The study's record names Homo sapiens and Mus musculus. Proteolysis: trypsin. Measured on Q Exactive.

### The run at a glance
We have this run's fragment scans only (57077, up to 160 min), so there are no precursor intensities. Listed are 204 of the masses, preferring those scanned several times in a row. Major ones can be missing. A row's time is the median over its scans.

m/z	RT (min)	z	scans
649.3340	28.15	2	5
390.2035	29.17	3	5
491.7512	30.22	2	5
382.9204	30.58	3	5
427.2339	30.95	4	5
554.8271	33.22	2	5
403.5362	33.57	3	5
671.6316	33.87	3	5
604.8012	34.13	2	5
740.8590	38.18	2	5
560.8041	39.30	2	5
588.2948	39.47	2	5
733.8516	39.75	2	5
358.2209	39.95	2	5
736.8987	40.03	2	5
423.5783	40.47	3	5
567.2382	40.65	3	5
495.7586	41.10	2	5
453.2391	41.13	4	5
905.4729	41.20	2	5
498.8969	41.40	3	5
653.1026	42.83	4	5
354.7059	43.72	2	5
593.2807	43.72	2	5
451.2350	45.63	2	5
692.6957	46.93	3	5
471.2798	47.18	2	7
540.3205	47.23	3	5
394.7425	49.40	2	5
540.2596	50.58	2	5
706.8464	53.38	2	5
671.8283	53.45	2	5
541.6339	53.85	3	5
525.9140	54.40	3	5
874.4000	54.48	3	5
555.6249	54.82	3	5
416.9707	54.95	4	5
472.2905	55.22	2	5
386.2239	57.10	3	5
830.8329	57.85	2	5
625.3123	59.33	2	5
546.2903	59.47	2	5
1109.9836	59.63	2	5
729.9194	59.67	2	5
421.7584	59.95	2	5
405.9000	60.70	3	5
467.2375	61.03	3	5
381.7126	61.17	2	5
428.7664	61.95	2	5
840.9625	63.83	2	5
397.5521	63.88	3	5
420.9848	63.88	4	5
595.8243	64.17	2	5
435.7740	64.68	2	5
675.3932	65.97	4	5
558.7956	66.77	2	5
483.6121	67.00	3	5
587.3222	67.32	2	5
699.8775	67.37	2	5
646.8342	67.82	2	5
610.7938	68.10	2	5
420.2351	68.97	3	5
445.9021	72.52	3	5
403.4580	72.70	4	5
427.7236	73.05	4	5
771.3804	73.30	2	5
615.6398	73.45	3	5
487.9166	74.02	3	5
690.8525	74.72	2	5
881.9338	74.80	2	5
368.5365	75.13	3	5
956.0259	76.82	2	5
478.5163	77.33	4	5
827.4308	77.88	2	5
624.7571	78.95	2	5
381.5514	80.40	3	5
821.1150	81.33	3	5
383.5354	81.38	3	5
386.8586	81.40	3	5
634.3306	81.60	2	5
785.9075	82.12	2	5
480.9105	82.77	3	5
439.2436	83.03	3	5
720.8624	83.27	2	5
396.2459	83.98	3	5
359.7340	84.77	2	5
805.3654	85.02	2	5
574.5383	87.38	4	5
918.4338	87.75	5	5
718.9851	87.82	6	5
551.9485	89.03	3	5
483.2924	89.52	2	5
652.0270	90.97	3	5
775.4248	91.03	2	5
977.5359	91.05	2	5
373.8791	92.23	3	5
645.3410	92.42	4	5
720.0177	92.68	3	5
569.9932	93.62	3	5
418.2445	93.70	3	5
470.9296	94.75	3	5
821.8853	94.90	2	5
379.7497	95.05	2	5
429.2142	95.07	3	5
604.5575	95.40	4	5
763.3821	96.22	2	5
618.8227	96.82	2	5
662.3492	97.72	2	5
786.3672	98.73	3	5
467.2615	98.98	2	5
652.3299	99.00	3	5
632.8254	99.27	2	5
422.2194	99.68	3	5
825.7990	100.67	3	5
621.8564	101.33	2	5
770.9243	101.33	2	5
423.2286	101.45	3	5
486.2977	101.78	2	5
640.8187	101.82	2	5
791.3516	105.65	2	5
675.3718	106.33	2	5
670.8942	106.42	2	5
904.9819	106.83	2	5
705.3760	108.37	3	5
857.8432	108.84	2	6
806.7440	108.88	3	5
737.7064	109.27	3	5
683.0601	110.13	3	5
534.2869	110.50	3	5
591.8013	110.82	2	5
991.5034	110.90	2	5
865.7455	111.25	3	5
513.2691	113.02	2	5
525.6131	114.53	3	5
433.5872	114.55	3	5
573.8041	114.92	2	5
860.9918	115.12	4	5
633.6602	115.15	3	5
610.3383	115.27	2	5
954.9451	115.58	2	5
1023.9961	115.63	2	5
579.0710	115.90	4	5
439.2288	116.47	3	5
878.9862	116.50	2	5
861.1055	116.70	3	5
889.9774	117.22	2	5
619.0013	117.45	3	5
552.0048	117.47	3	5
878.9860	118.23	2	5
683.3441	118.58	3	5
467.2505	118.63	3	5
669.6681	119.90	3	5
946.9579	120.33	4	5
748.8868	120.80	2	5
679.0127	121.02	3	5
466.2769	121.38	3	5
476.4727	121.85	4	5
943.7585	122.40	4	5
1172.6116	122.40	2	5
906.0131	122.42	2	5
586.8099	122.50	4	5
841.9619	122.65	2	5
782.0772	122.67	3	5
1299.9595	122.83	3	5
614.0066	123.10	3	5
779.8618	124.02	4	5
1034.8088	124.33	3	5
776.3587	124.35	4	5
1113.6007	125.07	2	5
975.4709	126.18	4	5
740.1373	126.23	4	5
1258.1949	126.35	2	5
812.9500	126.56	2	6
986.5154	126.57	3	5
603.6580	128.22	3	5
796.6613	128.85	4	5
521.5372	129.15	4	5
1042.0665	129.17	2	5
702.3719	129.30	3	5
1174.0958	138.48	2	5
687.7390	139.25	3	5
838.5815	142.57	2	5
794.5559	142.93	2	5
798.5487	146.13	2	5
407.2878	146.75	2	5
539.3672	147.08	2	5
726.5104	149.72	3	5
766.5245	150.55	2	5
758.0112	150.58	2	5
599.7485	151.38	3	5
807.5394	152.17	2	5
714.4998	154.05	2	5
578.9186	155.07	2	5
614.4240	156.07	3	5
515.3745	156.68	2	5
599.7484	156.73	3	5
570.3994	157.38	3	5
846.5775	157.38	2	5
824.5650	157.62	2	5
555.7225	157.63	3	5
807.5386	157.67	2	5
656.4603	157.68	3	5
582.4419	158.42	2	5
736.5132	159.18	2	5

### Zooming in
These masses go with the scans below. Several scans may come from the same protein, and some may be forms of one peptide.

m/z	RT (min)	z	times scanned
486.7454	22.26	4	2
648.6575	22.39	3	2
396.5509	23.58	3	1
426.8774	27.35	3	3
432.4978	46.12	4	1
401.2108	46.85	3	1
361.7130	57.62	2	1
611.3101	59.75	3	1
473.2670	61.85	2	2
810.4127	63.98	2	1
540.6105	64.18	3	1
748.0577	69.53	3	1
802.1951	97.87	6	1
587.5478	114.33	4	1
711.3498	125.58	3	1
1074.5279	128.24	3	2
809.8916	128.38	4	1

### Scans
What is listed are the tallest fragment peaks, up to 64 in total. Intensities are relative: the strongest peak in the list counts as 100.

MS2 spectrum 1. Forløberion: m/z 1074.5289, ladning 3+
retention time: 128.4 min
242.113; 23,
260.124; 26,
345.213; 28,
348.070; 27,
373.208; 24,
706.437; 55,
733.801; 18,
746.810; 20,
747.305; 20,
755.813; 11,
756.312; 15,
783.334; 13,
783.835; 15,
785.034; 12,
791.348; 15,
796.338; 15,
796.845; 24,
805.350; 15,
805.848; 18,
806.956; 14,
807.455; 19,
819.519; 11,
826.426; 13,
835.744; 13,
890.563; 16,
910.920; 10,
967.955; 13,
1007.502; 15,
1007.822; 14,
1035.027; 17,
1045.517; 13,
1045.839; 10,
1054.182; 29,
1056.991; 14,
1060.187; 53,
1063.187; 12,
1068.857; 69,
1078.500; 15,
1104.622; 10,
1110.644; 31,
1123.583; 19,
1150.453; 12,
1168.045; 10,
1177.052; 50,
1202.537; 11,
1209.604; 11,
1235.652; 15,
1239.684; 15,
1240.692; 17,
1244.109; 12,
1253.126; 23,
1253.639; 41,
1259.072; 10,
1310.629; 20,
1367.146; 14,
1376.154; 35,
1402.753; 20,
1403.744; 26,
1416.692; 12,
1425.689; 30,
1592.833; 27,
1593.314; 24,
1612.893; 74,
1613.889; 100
Peak labels:
706.44 → y(6)
819.52 → y(7)
890.56 → y(8)
1110.64 → y(10)
1239.68 → y(11)
1402.75 → y(12)
1612.89 → y(14)
806.96 → y(14)^2
260.12 → b(3)
373.21 → b(4)
756.31 → b(7)
755.81 → b(15)^2
805.35 → b(16)^2
345.21 → y(6)-NH3^2
1367.15 → y(25)-NH3^2
1416.69 → y(26)-NH3^2
242.11 → b(3)-H2O
746.81 → b(15)-H2O^2
796.34 → b(16)-H2O^2
1068.86 → precursor-NH3^3
747.31 → b(15)-H2O^2 iso1
796.85 → b(16)-H2O^2 iso1
805.85 → b(16)^2 iso1
807.46 → y(14)^2 iso1
1240.69 → y(11) iso1
1613.89 → y(14) iso1
Peptide: TTGIVMDSGDGVTHTVPIYEGYALPHAILR, carrying a potassium ion in place of a proton (+37.956 Da) at an undetermined site
How sure: 0.40
Runners-up: something unlisted, probability 0.60

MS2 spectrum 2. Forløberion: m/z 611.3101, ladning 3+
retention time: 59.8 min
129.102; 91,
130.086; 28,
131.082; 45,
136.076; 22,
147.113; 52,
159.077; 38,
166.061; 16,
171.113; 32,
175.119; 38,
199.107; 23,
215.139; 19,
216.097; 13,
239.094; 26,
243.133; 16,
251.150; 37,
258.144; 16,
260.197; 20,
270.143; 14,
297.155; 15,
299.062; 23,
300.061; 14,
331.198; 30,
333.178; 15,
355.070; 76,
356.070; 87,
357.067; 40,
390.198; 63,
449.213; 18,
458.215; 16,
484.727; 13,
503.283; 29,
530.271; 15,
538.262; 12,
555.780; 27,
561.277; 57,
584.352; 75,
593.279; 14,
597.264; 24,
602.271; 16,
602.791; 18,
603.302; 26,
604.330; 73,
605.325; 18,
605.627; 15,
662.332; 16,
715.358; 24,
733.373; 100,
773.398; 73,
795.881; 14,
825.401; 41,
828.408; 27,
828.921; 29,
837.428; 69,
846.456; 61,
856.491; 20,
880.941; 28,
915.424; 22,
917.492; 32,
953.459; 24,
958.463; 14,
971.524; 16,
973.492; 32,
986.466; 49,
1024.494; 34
Peak labels:
147.11 → y(1)
333.18 → y(3)
390.20 → y(4)
503.28 → y(5)
604.33 → y(6)
733.37 → y(7)
846.46 → y(8)
917.49 → y(9)
603.30 → y(12)^2
773.40 → y(15)^2
837.43 → y(16)^2
880.94 → y(17)^2
159.08 → b(2)
530.27 → b(5)
915.42 → b(9)
458.22 → b(9)^2
986.47 → b(10)
129.10 → y(1)-H2O
130.09 → y(1)-NH3
258.14 → y(2)-H2O
715.36 → y(7)-H2O
828.92 → y(16)-NH3^2
449.21 → b(9)-H2O^2
484.73 → b(10)-H2O^2
131.08 → a(2)
958.46 → a(10)
605.63 → precursor-NH3^3
171.11 → LG internal
215.14 → TL internal
216.10 → SQ internal
243.13 → LE internal
Peptide: ASQSRPNSSALETLGGEK
How sure: 0.99

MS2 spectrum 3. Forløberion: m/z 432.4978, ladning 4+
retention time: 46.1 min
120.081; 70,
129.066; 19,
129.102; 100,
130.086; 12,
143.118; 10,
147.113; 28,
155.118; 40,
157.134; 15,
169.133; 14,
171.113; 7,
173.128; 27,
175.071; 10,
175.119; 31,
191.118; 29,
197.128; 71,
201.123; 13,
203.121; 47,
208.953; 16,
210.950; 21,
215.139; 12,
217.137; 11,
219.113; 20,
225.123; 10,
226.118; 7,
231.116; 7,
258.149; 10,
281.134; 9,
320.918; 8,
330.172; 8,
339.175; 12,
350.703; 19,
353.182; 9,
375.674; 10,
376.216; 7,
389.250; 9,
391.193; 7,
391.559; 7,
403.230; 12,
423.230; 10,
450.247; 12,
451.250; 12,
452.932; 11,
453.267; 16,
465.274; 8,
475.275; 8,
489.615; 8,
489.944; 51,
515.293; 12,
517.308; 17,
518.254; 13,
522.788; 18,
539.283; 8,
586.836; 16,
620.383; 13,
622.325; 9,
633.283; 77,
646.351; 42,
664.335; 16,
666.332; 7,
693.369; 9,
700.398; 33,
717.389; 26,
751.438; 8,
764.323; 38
Peak labels:
147.11 → y(1)
376.22 → y(3)
700.40 → y(6)
350.70 → y(6)^2
465.27 → y(8)^2
522.79 → y(9)^2
586.84 → y(10)^2
391.56 → y(10)^3
452.93 → y(12)^3
450.25 → b(8)^2
129.10 → y(1)-H2O
130.09 → y(1)-NH3
225.12 → b(2)-H2O
353.18 → b(3)-H2O
215.14 → a(2)
453.27 → y(12)^3 iso1
Peptide: EIQALKDTKPQVQTK
How sure: 0.99
Probably mixed in: FAEQTLR/2 at m/z 432.73, with y(1) 175.12, b(2) 219.11, y(3) 389.25, y(4) 517.31, y(5) 646.35, y(6) 717.39

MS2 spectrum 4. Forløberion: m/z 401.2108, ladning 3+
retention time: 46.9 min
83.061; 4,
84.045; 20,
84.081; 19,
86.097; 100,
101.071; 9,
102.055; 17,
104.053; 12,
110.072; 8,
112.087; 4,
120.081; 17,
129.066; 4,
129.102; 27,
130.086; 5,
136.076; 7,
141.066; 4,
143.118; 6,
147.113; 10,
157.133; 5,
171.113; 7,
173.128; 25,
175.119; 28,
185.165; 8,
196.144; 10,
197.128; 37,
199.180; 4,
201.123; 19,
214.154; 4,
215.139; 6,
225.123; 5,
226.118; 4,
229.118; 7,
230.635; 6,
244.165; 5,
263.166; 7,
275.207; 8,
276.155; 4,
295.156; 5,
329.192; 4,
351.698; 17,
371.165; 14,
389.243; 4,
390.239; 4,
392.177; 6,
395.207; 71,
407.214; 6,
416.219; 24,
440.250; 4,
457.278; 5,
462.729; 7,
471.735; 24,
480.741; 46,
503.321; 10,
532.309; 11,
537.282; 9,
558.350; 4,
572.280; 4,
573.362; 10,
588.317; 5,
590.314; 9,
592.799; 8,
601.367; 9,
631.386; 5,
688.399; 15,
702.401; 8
Peak labels:
175.12 → y(1)
230.64 → y(3)^2
295.16 → y(4)^2
351.70 → y(5)^2
416.22 → y(6)^2
480.74 → y(7)^2
537.28 → y(8)^2
572.28 → y(4)-NH3
407.21 → y(6)-H2O^2
471.74 → y(7)-H2O^2
225.12 → b(2)-NH3
101.07 → a(1)
214.15 → a(2)
395.21 → precursor-H2O^3
84.05 → E-H2O immonium
86.10 → L/I immonium
102.06 → E immonium
112.09 → R-NH3 immonium
Peptide: QLEELERER
How sure: 0.99

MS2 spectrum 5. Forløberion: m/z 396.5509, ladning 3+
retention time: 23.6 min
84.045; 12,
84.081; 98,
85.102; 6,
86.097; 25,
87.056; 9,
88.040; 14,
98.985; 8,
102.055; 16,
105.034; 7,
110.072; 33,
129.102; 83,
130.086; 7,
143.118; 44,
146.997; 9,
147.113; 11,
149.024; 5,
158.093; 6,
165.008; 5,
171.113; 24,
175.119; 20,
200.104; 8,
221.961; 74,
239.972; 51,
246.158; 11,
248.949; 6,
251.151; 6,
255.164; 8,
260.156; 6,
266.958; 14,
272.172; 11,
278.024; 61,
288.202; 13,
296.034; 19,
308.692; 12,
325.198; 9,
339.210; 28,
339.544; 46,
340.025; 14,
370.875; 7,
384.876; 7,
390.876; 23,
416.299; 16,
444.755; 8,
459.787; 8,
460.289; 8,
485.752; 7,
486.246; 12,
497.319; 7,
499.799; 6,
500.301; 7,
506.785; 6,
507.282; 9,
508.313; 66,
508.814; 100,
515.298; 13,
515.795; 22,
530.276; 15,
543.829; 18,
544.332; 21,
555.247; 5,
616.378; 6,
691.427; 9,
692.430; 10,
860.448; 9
Peak labels:
175.12 → y(1)
288.20 → y(2)
416.30 → y(3)
616.38 → y(5)
308.69 → y(5)^2
860.45 → y(7)
530.28 → y(9)^2
158.09 → y(1)-NH3
485.75 → y(8)-H2O^2
486.25 → y(8)-NH3^2
555.25 → b(5)-NH3
390.88 → precursor-NH3^3
84.05 → E-H2O immonium
84.08 → K-NH3 immonium
86.10 → L/I immonium
88.04 → D immonium
102.06 → E immonium
Peptide: KAQEDAEKLR
How sure: 0.90

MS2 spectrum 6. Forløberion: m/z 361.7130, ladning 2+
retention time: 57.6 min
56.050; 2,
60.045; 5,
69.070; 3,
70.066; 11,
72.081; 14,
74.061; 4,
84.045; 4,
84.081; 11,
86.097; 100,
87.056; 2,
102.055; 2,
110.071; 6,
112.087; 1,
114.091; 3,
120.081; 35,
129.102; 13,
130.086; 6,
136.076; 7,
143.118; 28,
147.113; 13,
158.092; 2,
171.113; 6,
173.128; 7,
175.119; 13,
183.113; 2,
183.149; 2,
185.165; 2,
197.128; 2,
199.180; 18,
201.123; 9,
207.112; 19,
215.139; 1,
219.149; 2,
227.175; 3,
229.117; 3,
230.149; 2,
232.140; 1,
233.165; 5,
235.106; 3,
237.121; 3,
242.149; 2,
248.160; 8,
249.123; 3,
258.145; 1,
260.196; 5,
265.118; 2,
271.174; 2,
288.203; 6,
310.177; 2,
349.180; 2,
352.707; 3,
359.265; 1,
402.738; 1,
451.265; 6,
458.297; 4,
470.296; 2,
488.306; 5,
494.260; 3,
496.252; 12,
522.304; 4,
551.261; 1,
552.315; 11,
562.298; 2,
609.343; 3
Peak labels:
147.11 → y(1)
310.18 → y(2)
552.32 → y(5)
609.34 → y(6)
171.11 → b(2)
129.10 → y(1)-H2O
130.09 → y(1)-NH3
143.12 → a(2)
352.71 → precursor-H2O^2
84.08 → K-NH3 immonium
86.10 → L/I immonium
136.08 → Y immonium
Peptide: LGGKGYK
How sure: 0.95

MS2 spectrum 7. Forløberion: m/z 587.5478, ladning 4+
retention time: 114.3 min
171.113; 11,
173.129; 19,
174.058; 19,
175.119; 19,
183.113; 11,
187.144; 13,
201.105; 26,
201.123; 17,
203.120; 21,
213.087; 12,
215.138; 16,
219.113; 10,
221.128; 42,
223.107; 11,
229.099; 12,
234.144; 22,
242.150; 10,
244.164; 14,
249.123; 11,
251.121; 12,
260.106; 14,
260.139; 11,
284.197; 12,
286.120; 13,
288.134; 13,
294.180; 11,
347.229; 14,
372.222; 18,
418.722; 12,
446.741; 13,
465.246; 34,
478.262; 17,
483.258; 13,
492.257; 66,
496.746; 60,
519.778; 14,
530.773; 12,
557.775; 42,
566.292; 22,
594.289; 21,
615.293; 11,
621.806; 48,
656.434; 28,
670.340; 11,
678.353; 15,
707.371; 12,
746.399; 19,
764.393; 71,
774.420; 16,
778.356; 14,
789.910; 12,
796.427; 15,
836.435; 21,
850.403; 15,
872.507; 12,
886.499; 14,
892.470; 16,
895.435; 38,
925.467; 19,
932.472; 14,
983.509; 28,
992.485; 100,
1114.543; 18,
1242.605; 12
Peak labels:
294.18 → y(2)
465.25 → y(4)
594.29 → y(5)
707.37 → y(6)
764.39 → y(7)
895.44 → y(8)
992.49 → y(9)
496.75 → y(9)^2
836.44 → b(8)
418.72 → b(8)^2
983.51 → b(9)
492.26 → b(9)^2
1114.54 → b(10)
557.78 → b(10)^2
1242.61 → b(11)
621.81 → b(11)^2
678.35 → b(12)^2
171.11 → GL internal
201.11 → PM-CO internal
219.11 → AF internal
229.10 → PM internal
242.15 → QI internal
260.11 → MQ internal
286.12 → PMG internal
Peptide: SKLNHNAAFMQIPMGLEGNFK
How sure: 0.98

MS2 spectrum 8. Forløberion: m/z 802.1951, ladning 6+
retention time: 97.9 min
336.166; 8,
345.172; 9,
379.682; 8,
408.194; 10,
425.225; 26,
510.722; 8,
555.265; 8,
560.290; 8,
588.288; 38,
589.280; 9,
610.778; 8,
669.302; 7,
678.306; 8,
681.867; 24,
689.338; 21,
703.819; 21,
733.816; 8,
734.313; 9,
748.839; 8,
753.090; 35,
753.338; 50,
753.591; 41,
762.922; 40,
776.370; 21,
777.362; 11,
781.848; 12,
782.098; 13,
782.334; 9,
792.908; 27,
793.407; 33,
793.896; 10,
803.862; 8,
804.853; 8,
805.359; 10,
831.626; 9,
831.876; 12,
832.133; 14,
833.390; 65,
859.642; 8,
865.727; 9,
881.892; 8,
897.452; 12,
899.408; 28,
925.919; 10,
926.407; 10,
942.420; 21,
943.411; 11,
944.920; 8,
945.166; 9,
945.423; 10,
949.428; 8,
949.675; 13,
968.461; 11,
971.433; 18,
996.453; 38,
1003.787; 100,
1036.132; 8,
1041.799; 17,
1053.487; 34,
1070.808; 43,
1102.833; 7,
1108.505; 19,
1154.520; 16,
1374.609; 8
Peak labels: none
Peptide: unknown

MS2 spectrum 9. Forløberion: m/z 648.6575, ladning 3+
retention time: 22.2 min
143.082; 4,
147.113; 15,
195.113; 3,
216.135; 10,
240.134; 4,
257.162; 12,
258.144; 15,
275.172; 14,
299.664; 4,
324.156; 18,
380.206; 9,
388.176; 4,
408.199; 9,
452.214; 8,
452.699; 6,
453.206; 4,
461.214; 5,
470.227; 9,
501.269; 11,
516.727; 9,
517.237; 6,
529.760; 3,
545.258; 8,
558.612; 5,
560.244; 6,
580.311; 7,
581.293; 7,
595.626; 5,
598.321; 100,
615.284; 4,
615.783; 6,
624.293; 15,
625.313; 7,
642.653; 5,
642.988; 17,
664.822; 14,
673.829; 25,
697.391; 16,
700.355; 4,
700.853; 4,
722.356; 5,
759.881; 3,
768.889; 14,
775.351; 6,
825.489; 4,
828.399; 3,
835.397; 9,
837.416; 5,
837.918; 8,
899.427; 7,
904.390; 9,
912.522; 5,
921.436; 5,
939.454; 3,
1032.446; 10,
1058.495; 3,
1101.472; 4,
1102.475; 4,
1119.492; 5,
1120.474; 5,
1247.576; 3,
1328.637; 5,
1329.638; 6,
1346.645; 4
Peak labels:
147.11 → y(1)
275.17 → y(2)
501.27 → y(4)
598.32 → y(5)
299.66 → y(5)^2
697.39 → y(6)
825.49 → y(7)
912.52 → y(8)
700.36 → y(12)^2
768.89 → y(13)^2
837.42 → y(14)^2
558.61 → y(14)^3
143.08 → b(2)
408.20 → b(4)
545.26 → b(5)
775.35 → b(7)
388.18 → b(7)^2
904.39 → b(8)
452.70 → b(8)^2
1032.45 → b(9)
516.73 → b(9)^2
1119.49 → b(10)
560.24 → b(10)^2
1247.58 → b(11)
624.29 → b(11)^2
1346.65 → b(12)
673.83 → b(12)^2
722.36 → b(13)^2
835.40 → b(15)^2
899.43 → b(16)^2
257.16 → y(2)-H2O
258.14 → y(2)-NH3
580.31 → y(5)-H2O
581.29 → y(5)-NH3
759.88 → y(13)-H2O^2
828.40 → y(14)-H2O^2
1101.47 → b(10)-H2O
615.28 → b(11)-H2O^2
615.78 → b(11)-NH3^2
1328.64 → b(12)-H2O
1329.64 → b(12)-NH3
664.82 → b(12)-H2O^2
380.21 → a(4)
642.65 → precursor-H2O^3
642.99 → precursor-NH3^3
195.11 → PP internal
216.14 → SK internal
324.16 → PPE internal
452.21 → PPEQ internal
700.85 → y(12)^2 iso1
837.92 → y(14)^2 iso1
1102.48 → b(10)-H2O iso1
Peptide: AAQHHTEEQSKVPPEQK
How sure: 0.99

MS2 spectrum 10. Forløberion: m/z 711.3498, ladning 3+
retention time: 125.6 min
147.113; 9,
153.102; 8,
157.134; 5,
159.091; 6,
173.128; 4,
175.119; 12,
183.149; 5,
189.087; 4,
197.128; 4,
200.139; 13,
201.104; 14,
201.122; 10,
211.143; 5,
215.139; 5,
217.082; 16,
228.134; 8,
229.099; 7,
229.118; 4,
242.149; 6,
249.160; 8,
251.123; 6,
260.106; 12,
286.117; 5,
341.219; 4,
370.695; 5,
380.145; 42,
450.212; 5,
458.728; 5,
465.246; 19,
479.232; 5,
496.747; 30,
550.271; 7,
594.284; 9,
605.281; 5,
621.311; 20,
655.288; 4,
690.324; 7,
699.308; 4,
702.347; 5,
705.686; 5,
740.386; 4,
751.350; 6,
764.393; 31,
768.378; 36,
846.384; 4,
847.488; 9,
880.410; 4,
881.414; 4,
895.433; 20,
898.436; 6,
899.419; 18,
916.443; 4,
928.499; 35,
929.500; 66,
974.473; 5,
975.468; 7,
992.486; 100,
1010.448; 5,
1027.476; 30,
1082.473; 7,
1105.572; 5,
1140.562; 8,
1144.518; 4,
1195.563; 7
Against scan 7, the neutral mass is about 215.13 Da lighter. Shared peaks include that scan's y(4), y(5), y(7), y(8), y(9) and y(9)^2. Shifted by that mass, divided by the ion's charge: that scan's b(8) to 621.31 (b(6) here), b(9) to 768.38 (b(7) here), b(10) to 899.42 (b(8) here), b(10)^2 to 450.21 (b(8)^2 here), b(11) to 1027.48 (b(9) here).
Peak labels:
147.11 → y(1)
465.25 → y(4)
594.28 → y(5)
764.39 → y(7)
895.43 → y(8)
992.49 → y(9)
496.75 → y(9)^2
1105.57 → y(10)
228.13 → b(2)
479.23 → b(4)
550.27 → b(5)
621.31 → b(6)
768.38 → b(7)
899.42 → b(8)
450.21 → b(8)^2
1027.48 → b(9)
1140.56 → b(10)
974.47 → y(9)-H2O
975.47 → y(9)-NH3
751.35 → b(7)-NH3
881.41 → b(8)-H2O
1010.45 → b(9)-NH3
200.14 → a(2)
740.39 → a(7)
183.15 → IP-CO internal
201.10 → PM-CO internal
211.14 → IP internal
229.10 → PM internal
242.15 → QI internal
260.11 → MQ internal
Peptide: LNHNAAFMQIPMGLEGNFK
How sure: 0.99

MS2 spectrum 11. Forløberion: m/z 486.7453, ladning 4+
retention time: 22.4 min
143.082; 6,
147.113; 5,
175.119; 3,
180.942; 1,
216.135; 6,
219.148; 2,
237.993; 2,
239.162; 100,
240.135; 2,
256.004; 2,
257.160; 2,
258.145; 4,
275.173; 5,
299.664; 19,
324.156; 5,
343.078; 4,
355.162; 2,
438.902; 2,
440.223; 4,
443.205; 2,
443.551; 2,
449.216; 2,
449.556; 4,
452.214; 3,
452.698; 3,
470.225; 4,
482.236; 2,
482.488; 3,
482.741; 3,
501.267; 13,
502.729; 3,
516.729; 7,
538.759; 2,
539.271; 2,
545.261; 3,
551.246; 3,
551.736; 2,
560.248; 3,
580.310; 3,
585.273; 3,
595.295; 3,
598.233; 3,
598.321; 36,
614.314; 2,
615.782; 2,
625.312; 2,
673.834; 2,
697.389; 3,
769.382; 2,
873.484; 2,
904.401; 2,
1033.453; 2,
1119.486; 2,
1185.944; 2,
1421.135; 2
The same neutral mass as scan 9, in a different charge state and at about the same time. The peaks in common include that scan's b(10)^2, b(12)^2, y(1), y(2), y(4), y(5), y(5)^2 and y(6).
Peak labels:
147.11 → y(1)
275.17 → y(2)
501.27 → y(4)
598.32 → y(5)
299.66 → y(5)^2
697.39 → y(6)
143.08 → b(2)
545.26 → b(5)
904.40 → b(8)
452.70 → b(8)^2
516.73 → b(9)^2
1119.49 → b(10)
560.25 → b(10)^2
673.83 → b(12)^2
449.56 → b(12)^3
257.16 → y(2)-H2O
258.15 → y(2)-NH3
580.31 → y(5)-H2O
551.25 → b(10)-H2O^2
551.74 → b(10)-NH3^2
615.78 → b(11)-NH3^2
482.49 → precursor-NH3^4
216.14 → SK internal
324.16 → PPE internal
355.16 → PEQ internal
452.21 → PPEQ internal
482.74 → precursor-NH3^4 iso1
Peptide: AAQHHTEEQSKVPPEQK
How sure: 0.99

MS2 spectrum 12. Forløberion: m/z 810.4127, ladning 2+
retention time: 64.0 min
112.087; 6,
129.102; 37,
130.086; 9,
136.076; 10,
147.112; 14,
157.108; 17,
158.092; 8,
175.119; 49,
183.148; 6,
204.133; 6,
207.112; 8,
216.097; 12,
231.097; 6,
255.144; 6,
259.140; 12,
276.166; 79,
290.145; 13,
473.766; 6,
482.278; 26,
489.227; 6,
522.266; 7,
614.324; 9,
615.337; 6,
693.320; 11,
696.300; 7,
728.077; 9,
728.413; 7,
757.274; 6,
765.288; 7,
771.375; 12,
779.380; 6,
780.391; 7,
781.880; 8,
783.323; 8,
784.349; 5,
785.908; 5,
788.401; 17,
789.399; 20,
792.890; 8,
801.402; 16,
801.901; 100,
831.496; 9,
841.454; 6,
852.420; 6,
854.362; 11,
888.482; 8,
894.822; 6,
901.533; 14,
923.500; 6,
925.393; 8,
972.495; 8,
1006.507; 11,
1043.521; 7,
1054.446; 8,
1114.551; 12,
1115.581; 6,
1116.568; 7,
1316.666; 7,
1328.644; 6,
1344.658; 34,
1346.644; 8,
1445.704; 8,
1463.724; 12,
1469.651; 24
Peak labels:
175.12 → y(1)
276.17 → y(2)
779.38 → y(7)
1006.51 → y(9)
1463.72 → y(13)
614.32 → b(5)
841.45 → b(7)
972.50 → b(8)
1043.52 → b(9)
522.27 → b(9)^2
1114.55 → b(10)
1344.66 → b(12)
1445.70 → b(13)
157.11 → y(1)-H2O
158.09 → y(1)-NH3
259.14 → y(2)-NH3
489.23 → y(4)-NH3
1316.67 → a(12)
801.40 → precursor-H2O^2
801.90 → precursor-NH3^2
216.10 → QS internal
231.10 → TE internal
112.09 → R-NH3 immonium
Peptide: RLQSEINMAATETR
How sure: 0.99

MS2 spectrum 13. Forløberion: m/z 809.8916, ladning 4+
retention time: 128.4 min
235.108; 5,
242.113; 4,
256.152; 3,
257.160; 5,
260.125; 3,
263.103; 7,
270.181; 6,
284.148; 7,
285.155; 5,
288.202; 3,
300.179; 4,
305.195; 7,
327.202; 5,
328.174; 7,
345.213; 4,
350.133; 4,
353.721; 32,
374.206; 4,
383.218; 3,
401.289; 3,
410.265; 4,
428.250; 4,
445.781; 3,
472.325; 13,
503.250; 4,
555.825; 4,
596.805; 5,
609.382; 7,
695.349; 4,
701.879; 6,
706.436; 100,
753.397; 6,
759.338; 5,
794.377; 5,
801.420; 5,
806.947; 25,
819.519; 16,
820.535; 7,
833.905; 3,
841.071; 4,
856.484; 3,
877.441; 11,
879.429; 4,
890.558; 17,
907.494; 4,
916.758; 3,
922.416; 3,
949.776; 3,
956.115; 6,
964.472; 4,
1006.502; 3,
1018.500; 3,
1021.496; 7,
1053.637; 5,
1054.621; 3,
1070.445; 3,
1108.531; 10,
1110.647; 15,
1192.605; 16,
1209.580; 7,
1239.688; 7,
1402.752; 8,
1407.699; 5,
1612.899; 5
Peak labels:
288.20 → y(2)
401.29 → y(3)
472.33 → y(4)
609.38 → y(5)
305.20 → y(5)^2
706.44 → y(6)
353.72 → y(6)^2
819.52 → y(7)
410.27 → y(7)^2
890.56 → y(8)
445.78 → y(8)^2
1053.64 → y(9)
1110.65 → y(10)
555.83 → y(10)^2
1239.69 → y(11)
1402.75 → y(12)
701.88 → y(12)^2
1612.90 → y(14)
806.95 → y(14)^2
856.48 → y(15)^2
260.13 → b(3)
922.42 → b(26)^3
345.21 → y(6)-NH3^2
242.11 → b(3)-H2O
235.11 → YA internal
270.18 → GIV internal
350.13 → YEG internal
374.21 → PIY internal
503.25 → PIYE internal
Peptide: TTGIVMDSGDGVTHTVPIYEGYALPHAILR plus an iron(III) ion in place of three protons (+52.911 Da), site not determined
How sure: 0.90

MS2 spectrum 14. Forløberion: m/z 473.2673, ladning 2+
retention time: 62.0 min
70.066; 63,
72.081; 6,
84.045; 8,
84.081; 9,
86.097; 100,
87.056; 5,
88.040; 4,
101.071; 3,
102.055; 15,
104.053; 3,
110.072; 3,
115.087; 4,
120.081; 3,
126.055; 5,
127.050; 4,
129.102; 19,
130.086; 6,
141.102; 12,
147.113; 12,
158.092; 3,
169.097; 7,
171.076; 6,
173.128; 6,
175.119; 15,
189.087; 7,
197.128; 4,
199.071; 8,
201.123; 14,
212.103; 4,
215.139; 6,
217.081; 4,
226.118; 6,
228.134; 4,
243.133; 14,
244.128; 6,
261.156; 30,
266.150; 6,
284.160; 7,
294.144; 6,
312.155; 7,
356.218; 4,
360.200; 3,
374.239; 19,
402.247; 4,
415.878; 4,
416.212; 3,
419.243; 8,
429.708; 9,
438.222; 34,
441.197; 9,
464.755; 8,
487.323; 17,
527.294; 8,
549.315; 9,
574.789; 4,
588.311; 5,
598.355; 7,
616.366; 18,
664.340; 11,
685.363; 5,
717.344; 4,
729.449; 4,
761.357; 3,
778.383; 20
Peak labels:
147.11 → y(1)
261.16 → y(2)
374.24 → y(3)
487.32 → y(4)
616.37 → y(5)
729.45 → y(6)
217.08 → b(2)
129.10 → y(1)-H2O
130.09 → y(1)-NH3
244.13 → y(2)-NH3
598.36 → y(5)-H2O
199.07 → b(2)-H2O
312.16 → b(3)-H2O
441.20 → b(4)-H2O
102.06 → a(1)
189.09 → a(2)
464.76 → precursor-NH3^2
173.13 → SI-CO internal
201.12 → SI internal
215.14 → IE-CO internal
228.13 → IN internal
243.13 → IE internal
356.22 → IEI internal
84.05 → E-H2O immonium
84.08 → K-NH3 immonium
86.10 → L/I immonium
87.06 → N immonium
Peptide: ESIEIINK
How sure: 0.90
Probably mixed in: APNDFNLR/2 at m/z 473.74, with b(2) 169.10, y(1) 175.12, y(3) 402.25, y(4) 549.32, y(5) 664.34, y(6) 778.38

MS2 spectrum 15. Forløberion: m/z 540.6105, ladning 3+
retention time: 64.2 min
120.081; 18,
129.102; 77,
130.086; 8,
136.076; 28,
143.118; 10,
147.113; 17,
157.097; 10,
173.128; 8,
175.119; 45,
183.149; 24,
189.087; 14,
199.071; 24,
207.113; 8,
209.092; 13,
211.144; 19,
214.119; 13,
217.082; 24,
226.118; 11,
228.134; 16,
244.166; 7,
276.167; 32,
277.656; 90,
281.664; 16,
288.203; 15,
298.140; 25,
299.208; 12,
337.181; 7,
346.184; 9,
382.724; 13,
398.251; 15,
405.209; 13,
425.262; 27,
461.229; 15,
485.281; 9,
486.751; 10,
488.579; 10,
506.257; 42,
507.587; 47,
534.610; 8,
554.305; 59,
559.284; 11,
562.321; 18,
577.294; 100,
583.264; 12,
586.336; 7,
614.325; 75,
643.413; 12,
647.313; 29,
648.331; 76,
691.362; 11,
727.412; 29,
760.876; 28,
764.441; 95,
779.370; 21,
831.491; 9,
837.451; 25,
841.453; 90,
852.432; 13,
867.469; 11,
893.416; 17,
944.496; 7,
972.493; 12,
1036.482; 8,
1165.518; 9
The same neutral mass as scan 12, in a different charge state and at about the same time. Shared peaks include that scan's b(5), b(7), b(8), y(1), y(2) and y(7).
Peak labels:
175.12 → y(1)
276.17 → y(2)
405.21 → y(3)
506.26 → y(4)
577.29 → y(5)
648.33 → y(6)
779.37 → y(7)
893.42 → y(8)
488.58 → y(13)^3
398.25 → b(3)
485.28 → b(4)
614.33 → b(5)
727.41 → b(6)
841.45 → b(7)
972.49 → b(8)
486.75 → b(8)^2
559.28 → y(5)-H2O
944.50 → a(8)
534.61 → precursor-H2O^3
Peptide: RLQSEINMAATETR
How sure: 0.99

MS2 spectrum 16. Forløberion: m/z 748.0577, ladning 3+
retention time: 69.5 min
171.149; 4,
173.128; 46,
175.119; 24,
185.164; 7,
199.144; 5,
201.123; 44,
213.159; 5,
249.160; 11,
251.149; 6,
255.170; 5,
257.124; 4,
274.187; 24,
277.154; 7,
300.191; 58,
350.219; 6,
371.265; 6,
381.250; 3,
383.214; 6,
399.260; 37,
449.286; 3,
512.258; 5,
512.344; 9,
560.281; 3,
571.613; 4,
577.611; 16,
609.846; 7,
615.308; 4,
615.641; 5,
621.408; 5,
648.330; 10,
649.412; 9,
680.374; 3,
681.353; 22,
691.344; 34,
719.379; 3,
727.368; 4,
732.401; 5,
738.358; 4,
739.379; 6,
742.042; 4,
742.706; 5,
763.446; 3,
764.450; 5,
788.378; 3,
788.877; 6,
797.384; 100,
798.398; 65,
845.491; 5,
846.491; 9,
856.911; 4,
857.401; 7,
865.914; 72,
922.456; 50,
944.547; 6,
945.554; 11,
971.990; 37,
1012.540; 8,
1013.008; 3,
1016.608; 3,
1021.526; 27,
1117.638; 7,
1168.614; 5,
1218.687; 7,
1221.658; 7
Peak labels:
175.12 → y(1)
383.21 → y(3)
512.26 → y(4)
738.36 → y(6)
691.34 → y(12)^2
797.38 → y(14)^2
865.91 → y(15)^2
922.46 → y(16)^2
971.99 → y(17)^2
648.33 → y(17)^3
1021.53 → y(18)^2
681.35 → y(18)^3
201.12 → b(2)
300.19 → b(3)
399.26 → b(4)
512.34 → b(5)
788.38 → y(14)-H2O^2
788.88 → y(14)-NH3^2
856.91 → y(15)-H2O^2
857.40 → y(15)-NH3^2
1013.01 → y(18)-NH3^2
381.25 → b(4)-H2O
173.13 → a(2)
371.27 → a(4)
171.15 → VV-CO internal
185.16 → IV-CO internal
199.14 → VV internal
213.16 → IV internal
251.15 → IH internal
350.22 → VIH internal
449.29 → VVIH internal
Peptide: SIVVIHPDTGRELSPEEAHR
How sure: 0.99

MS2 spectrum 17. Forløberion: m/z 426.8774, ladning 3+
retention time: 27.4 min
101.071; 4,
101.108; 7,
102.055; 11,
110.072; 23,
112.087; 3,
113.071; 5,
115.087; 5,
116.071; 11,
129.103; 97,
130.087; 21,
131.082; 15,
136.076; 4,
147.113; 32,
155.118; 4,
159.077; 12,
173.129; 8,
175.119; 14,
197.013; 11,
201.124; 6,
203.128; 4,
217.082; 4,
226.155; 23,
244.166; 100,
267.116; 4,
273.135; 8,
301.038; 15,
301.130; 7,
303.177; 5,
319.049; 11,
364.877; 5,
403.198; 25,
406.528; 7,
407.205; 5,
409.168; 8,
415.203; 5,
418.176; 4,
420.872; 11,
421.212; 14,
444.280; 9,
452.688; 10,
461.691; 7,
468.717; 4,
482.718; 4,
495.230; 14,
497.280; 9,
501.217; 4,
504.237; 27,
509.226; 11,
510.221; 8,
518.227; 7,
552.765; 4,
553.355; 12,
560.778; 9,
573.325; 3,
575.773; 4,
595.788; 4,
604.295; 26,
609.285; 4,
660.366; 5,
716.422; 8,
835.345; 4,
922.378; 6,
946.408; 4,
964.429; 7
Peak labels:
147.11 → y(1)
244.17 → y(2)
575.77 → y(9)^2
922.38 → b(7)
461.69 → b(7)^2
518.23 → b(8)^2
129.10 → y(1)-H2O
130.09 → y(1)-NH3
226.16 → y(2)-H2O
452.69 → b(7)-H2O^2
509.23 → b(8)-H2O^2
101.07 → a(1)
420.87 → precursor-H2O^3
101.11 → K immonium
112.09 → R-NH3 immonium
Peptide: QQQEKARLPK + an iron(III) ion in place of three protons (+52.911 Da) (site open)
How sure: 0.25
Runners-up: TDVYTEQPTPK, probability 0.10; something unlisted, probability 0.65

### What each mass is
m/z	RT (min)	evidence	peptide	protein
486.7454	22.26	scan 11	AAQHHTEEQSKVPPEQK	RBM28
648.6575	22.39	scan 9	AAQHHTEEQSKVPPEQK	RBM28
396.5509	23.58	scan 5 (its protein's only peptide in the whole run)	KAQEDAEKLR	RABEP1 (rests on one peptide)
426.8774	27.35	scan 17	QQQEKARLPK with an iron(III) ion in place of three protons (+52.911 Da) (unlocalised) (only a guess)	STK10, if the peptide is right
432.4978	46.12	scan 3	EIQALKDTKPQVQTK	PPL
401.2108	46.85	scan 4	QLEELERER	PPL
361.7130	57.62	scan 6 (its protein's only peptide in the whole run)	LGGKGYK	CTSD (rests on one peptide)
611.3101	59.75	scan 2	ASQSRPNSSALETLGGEK	STK10
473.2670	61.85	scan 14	ESIEIINK	OAT
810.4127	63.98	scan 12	RLQSEINMAATETR	PPL
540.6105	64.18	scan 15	RLQSEINMAATETR	PPL
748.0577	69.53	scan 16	SIVVIHPDTGRELSPEEAHR	PPL
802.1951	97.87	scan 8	no label	-
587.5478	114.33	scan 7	SKLNHNAAFMQIPMGLEGNFK	GFM1
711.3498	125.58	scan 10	LNHNAAFMQIPMGLEGNFK	GFM1
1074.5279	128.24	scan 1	TTGIVMDSGDGVTHTVPIYEGYALPHAILR with a potassium ion in place of a proton (+37.956 Da); the site is not settled (only a guess)	ACTG1 (or a close relative), if the peptide is right
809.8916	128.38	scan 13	TTGIVMDSGDGVTHTVPIYEGYALPHAILR plus an iron(III) ion in place of three protons (+52.911 Da), site not determined	ACTG1 (or a close relative)

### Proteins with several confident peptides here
- Scans 3, 4, 12, 15 and 16: 4 peptides of Periplakin (PPL, O60437). These scans cover residues 1275-1289, 1402-1410, 1581-1594 and 1657-1676 of its 1756 residues.
- Scans 7 and 10: 2 peptides of Elongation factor G, mitochondrial (GFM1, Q96RP9). These scans cover residues 192-212 of its 751 residues.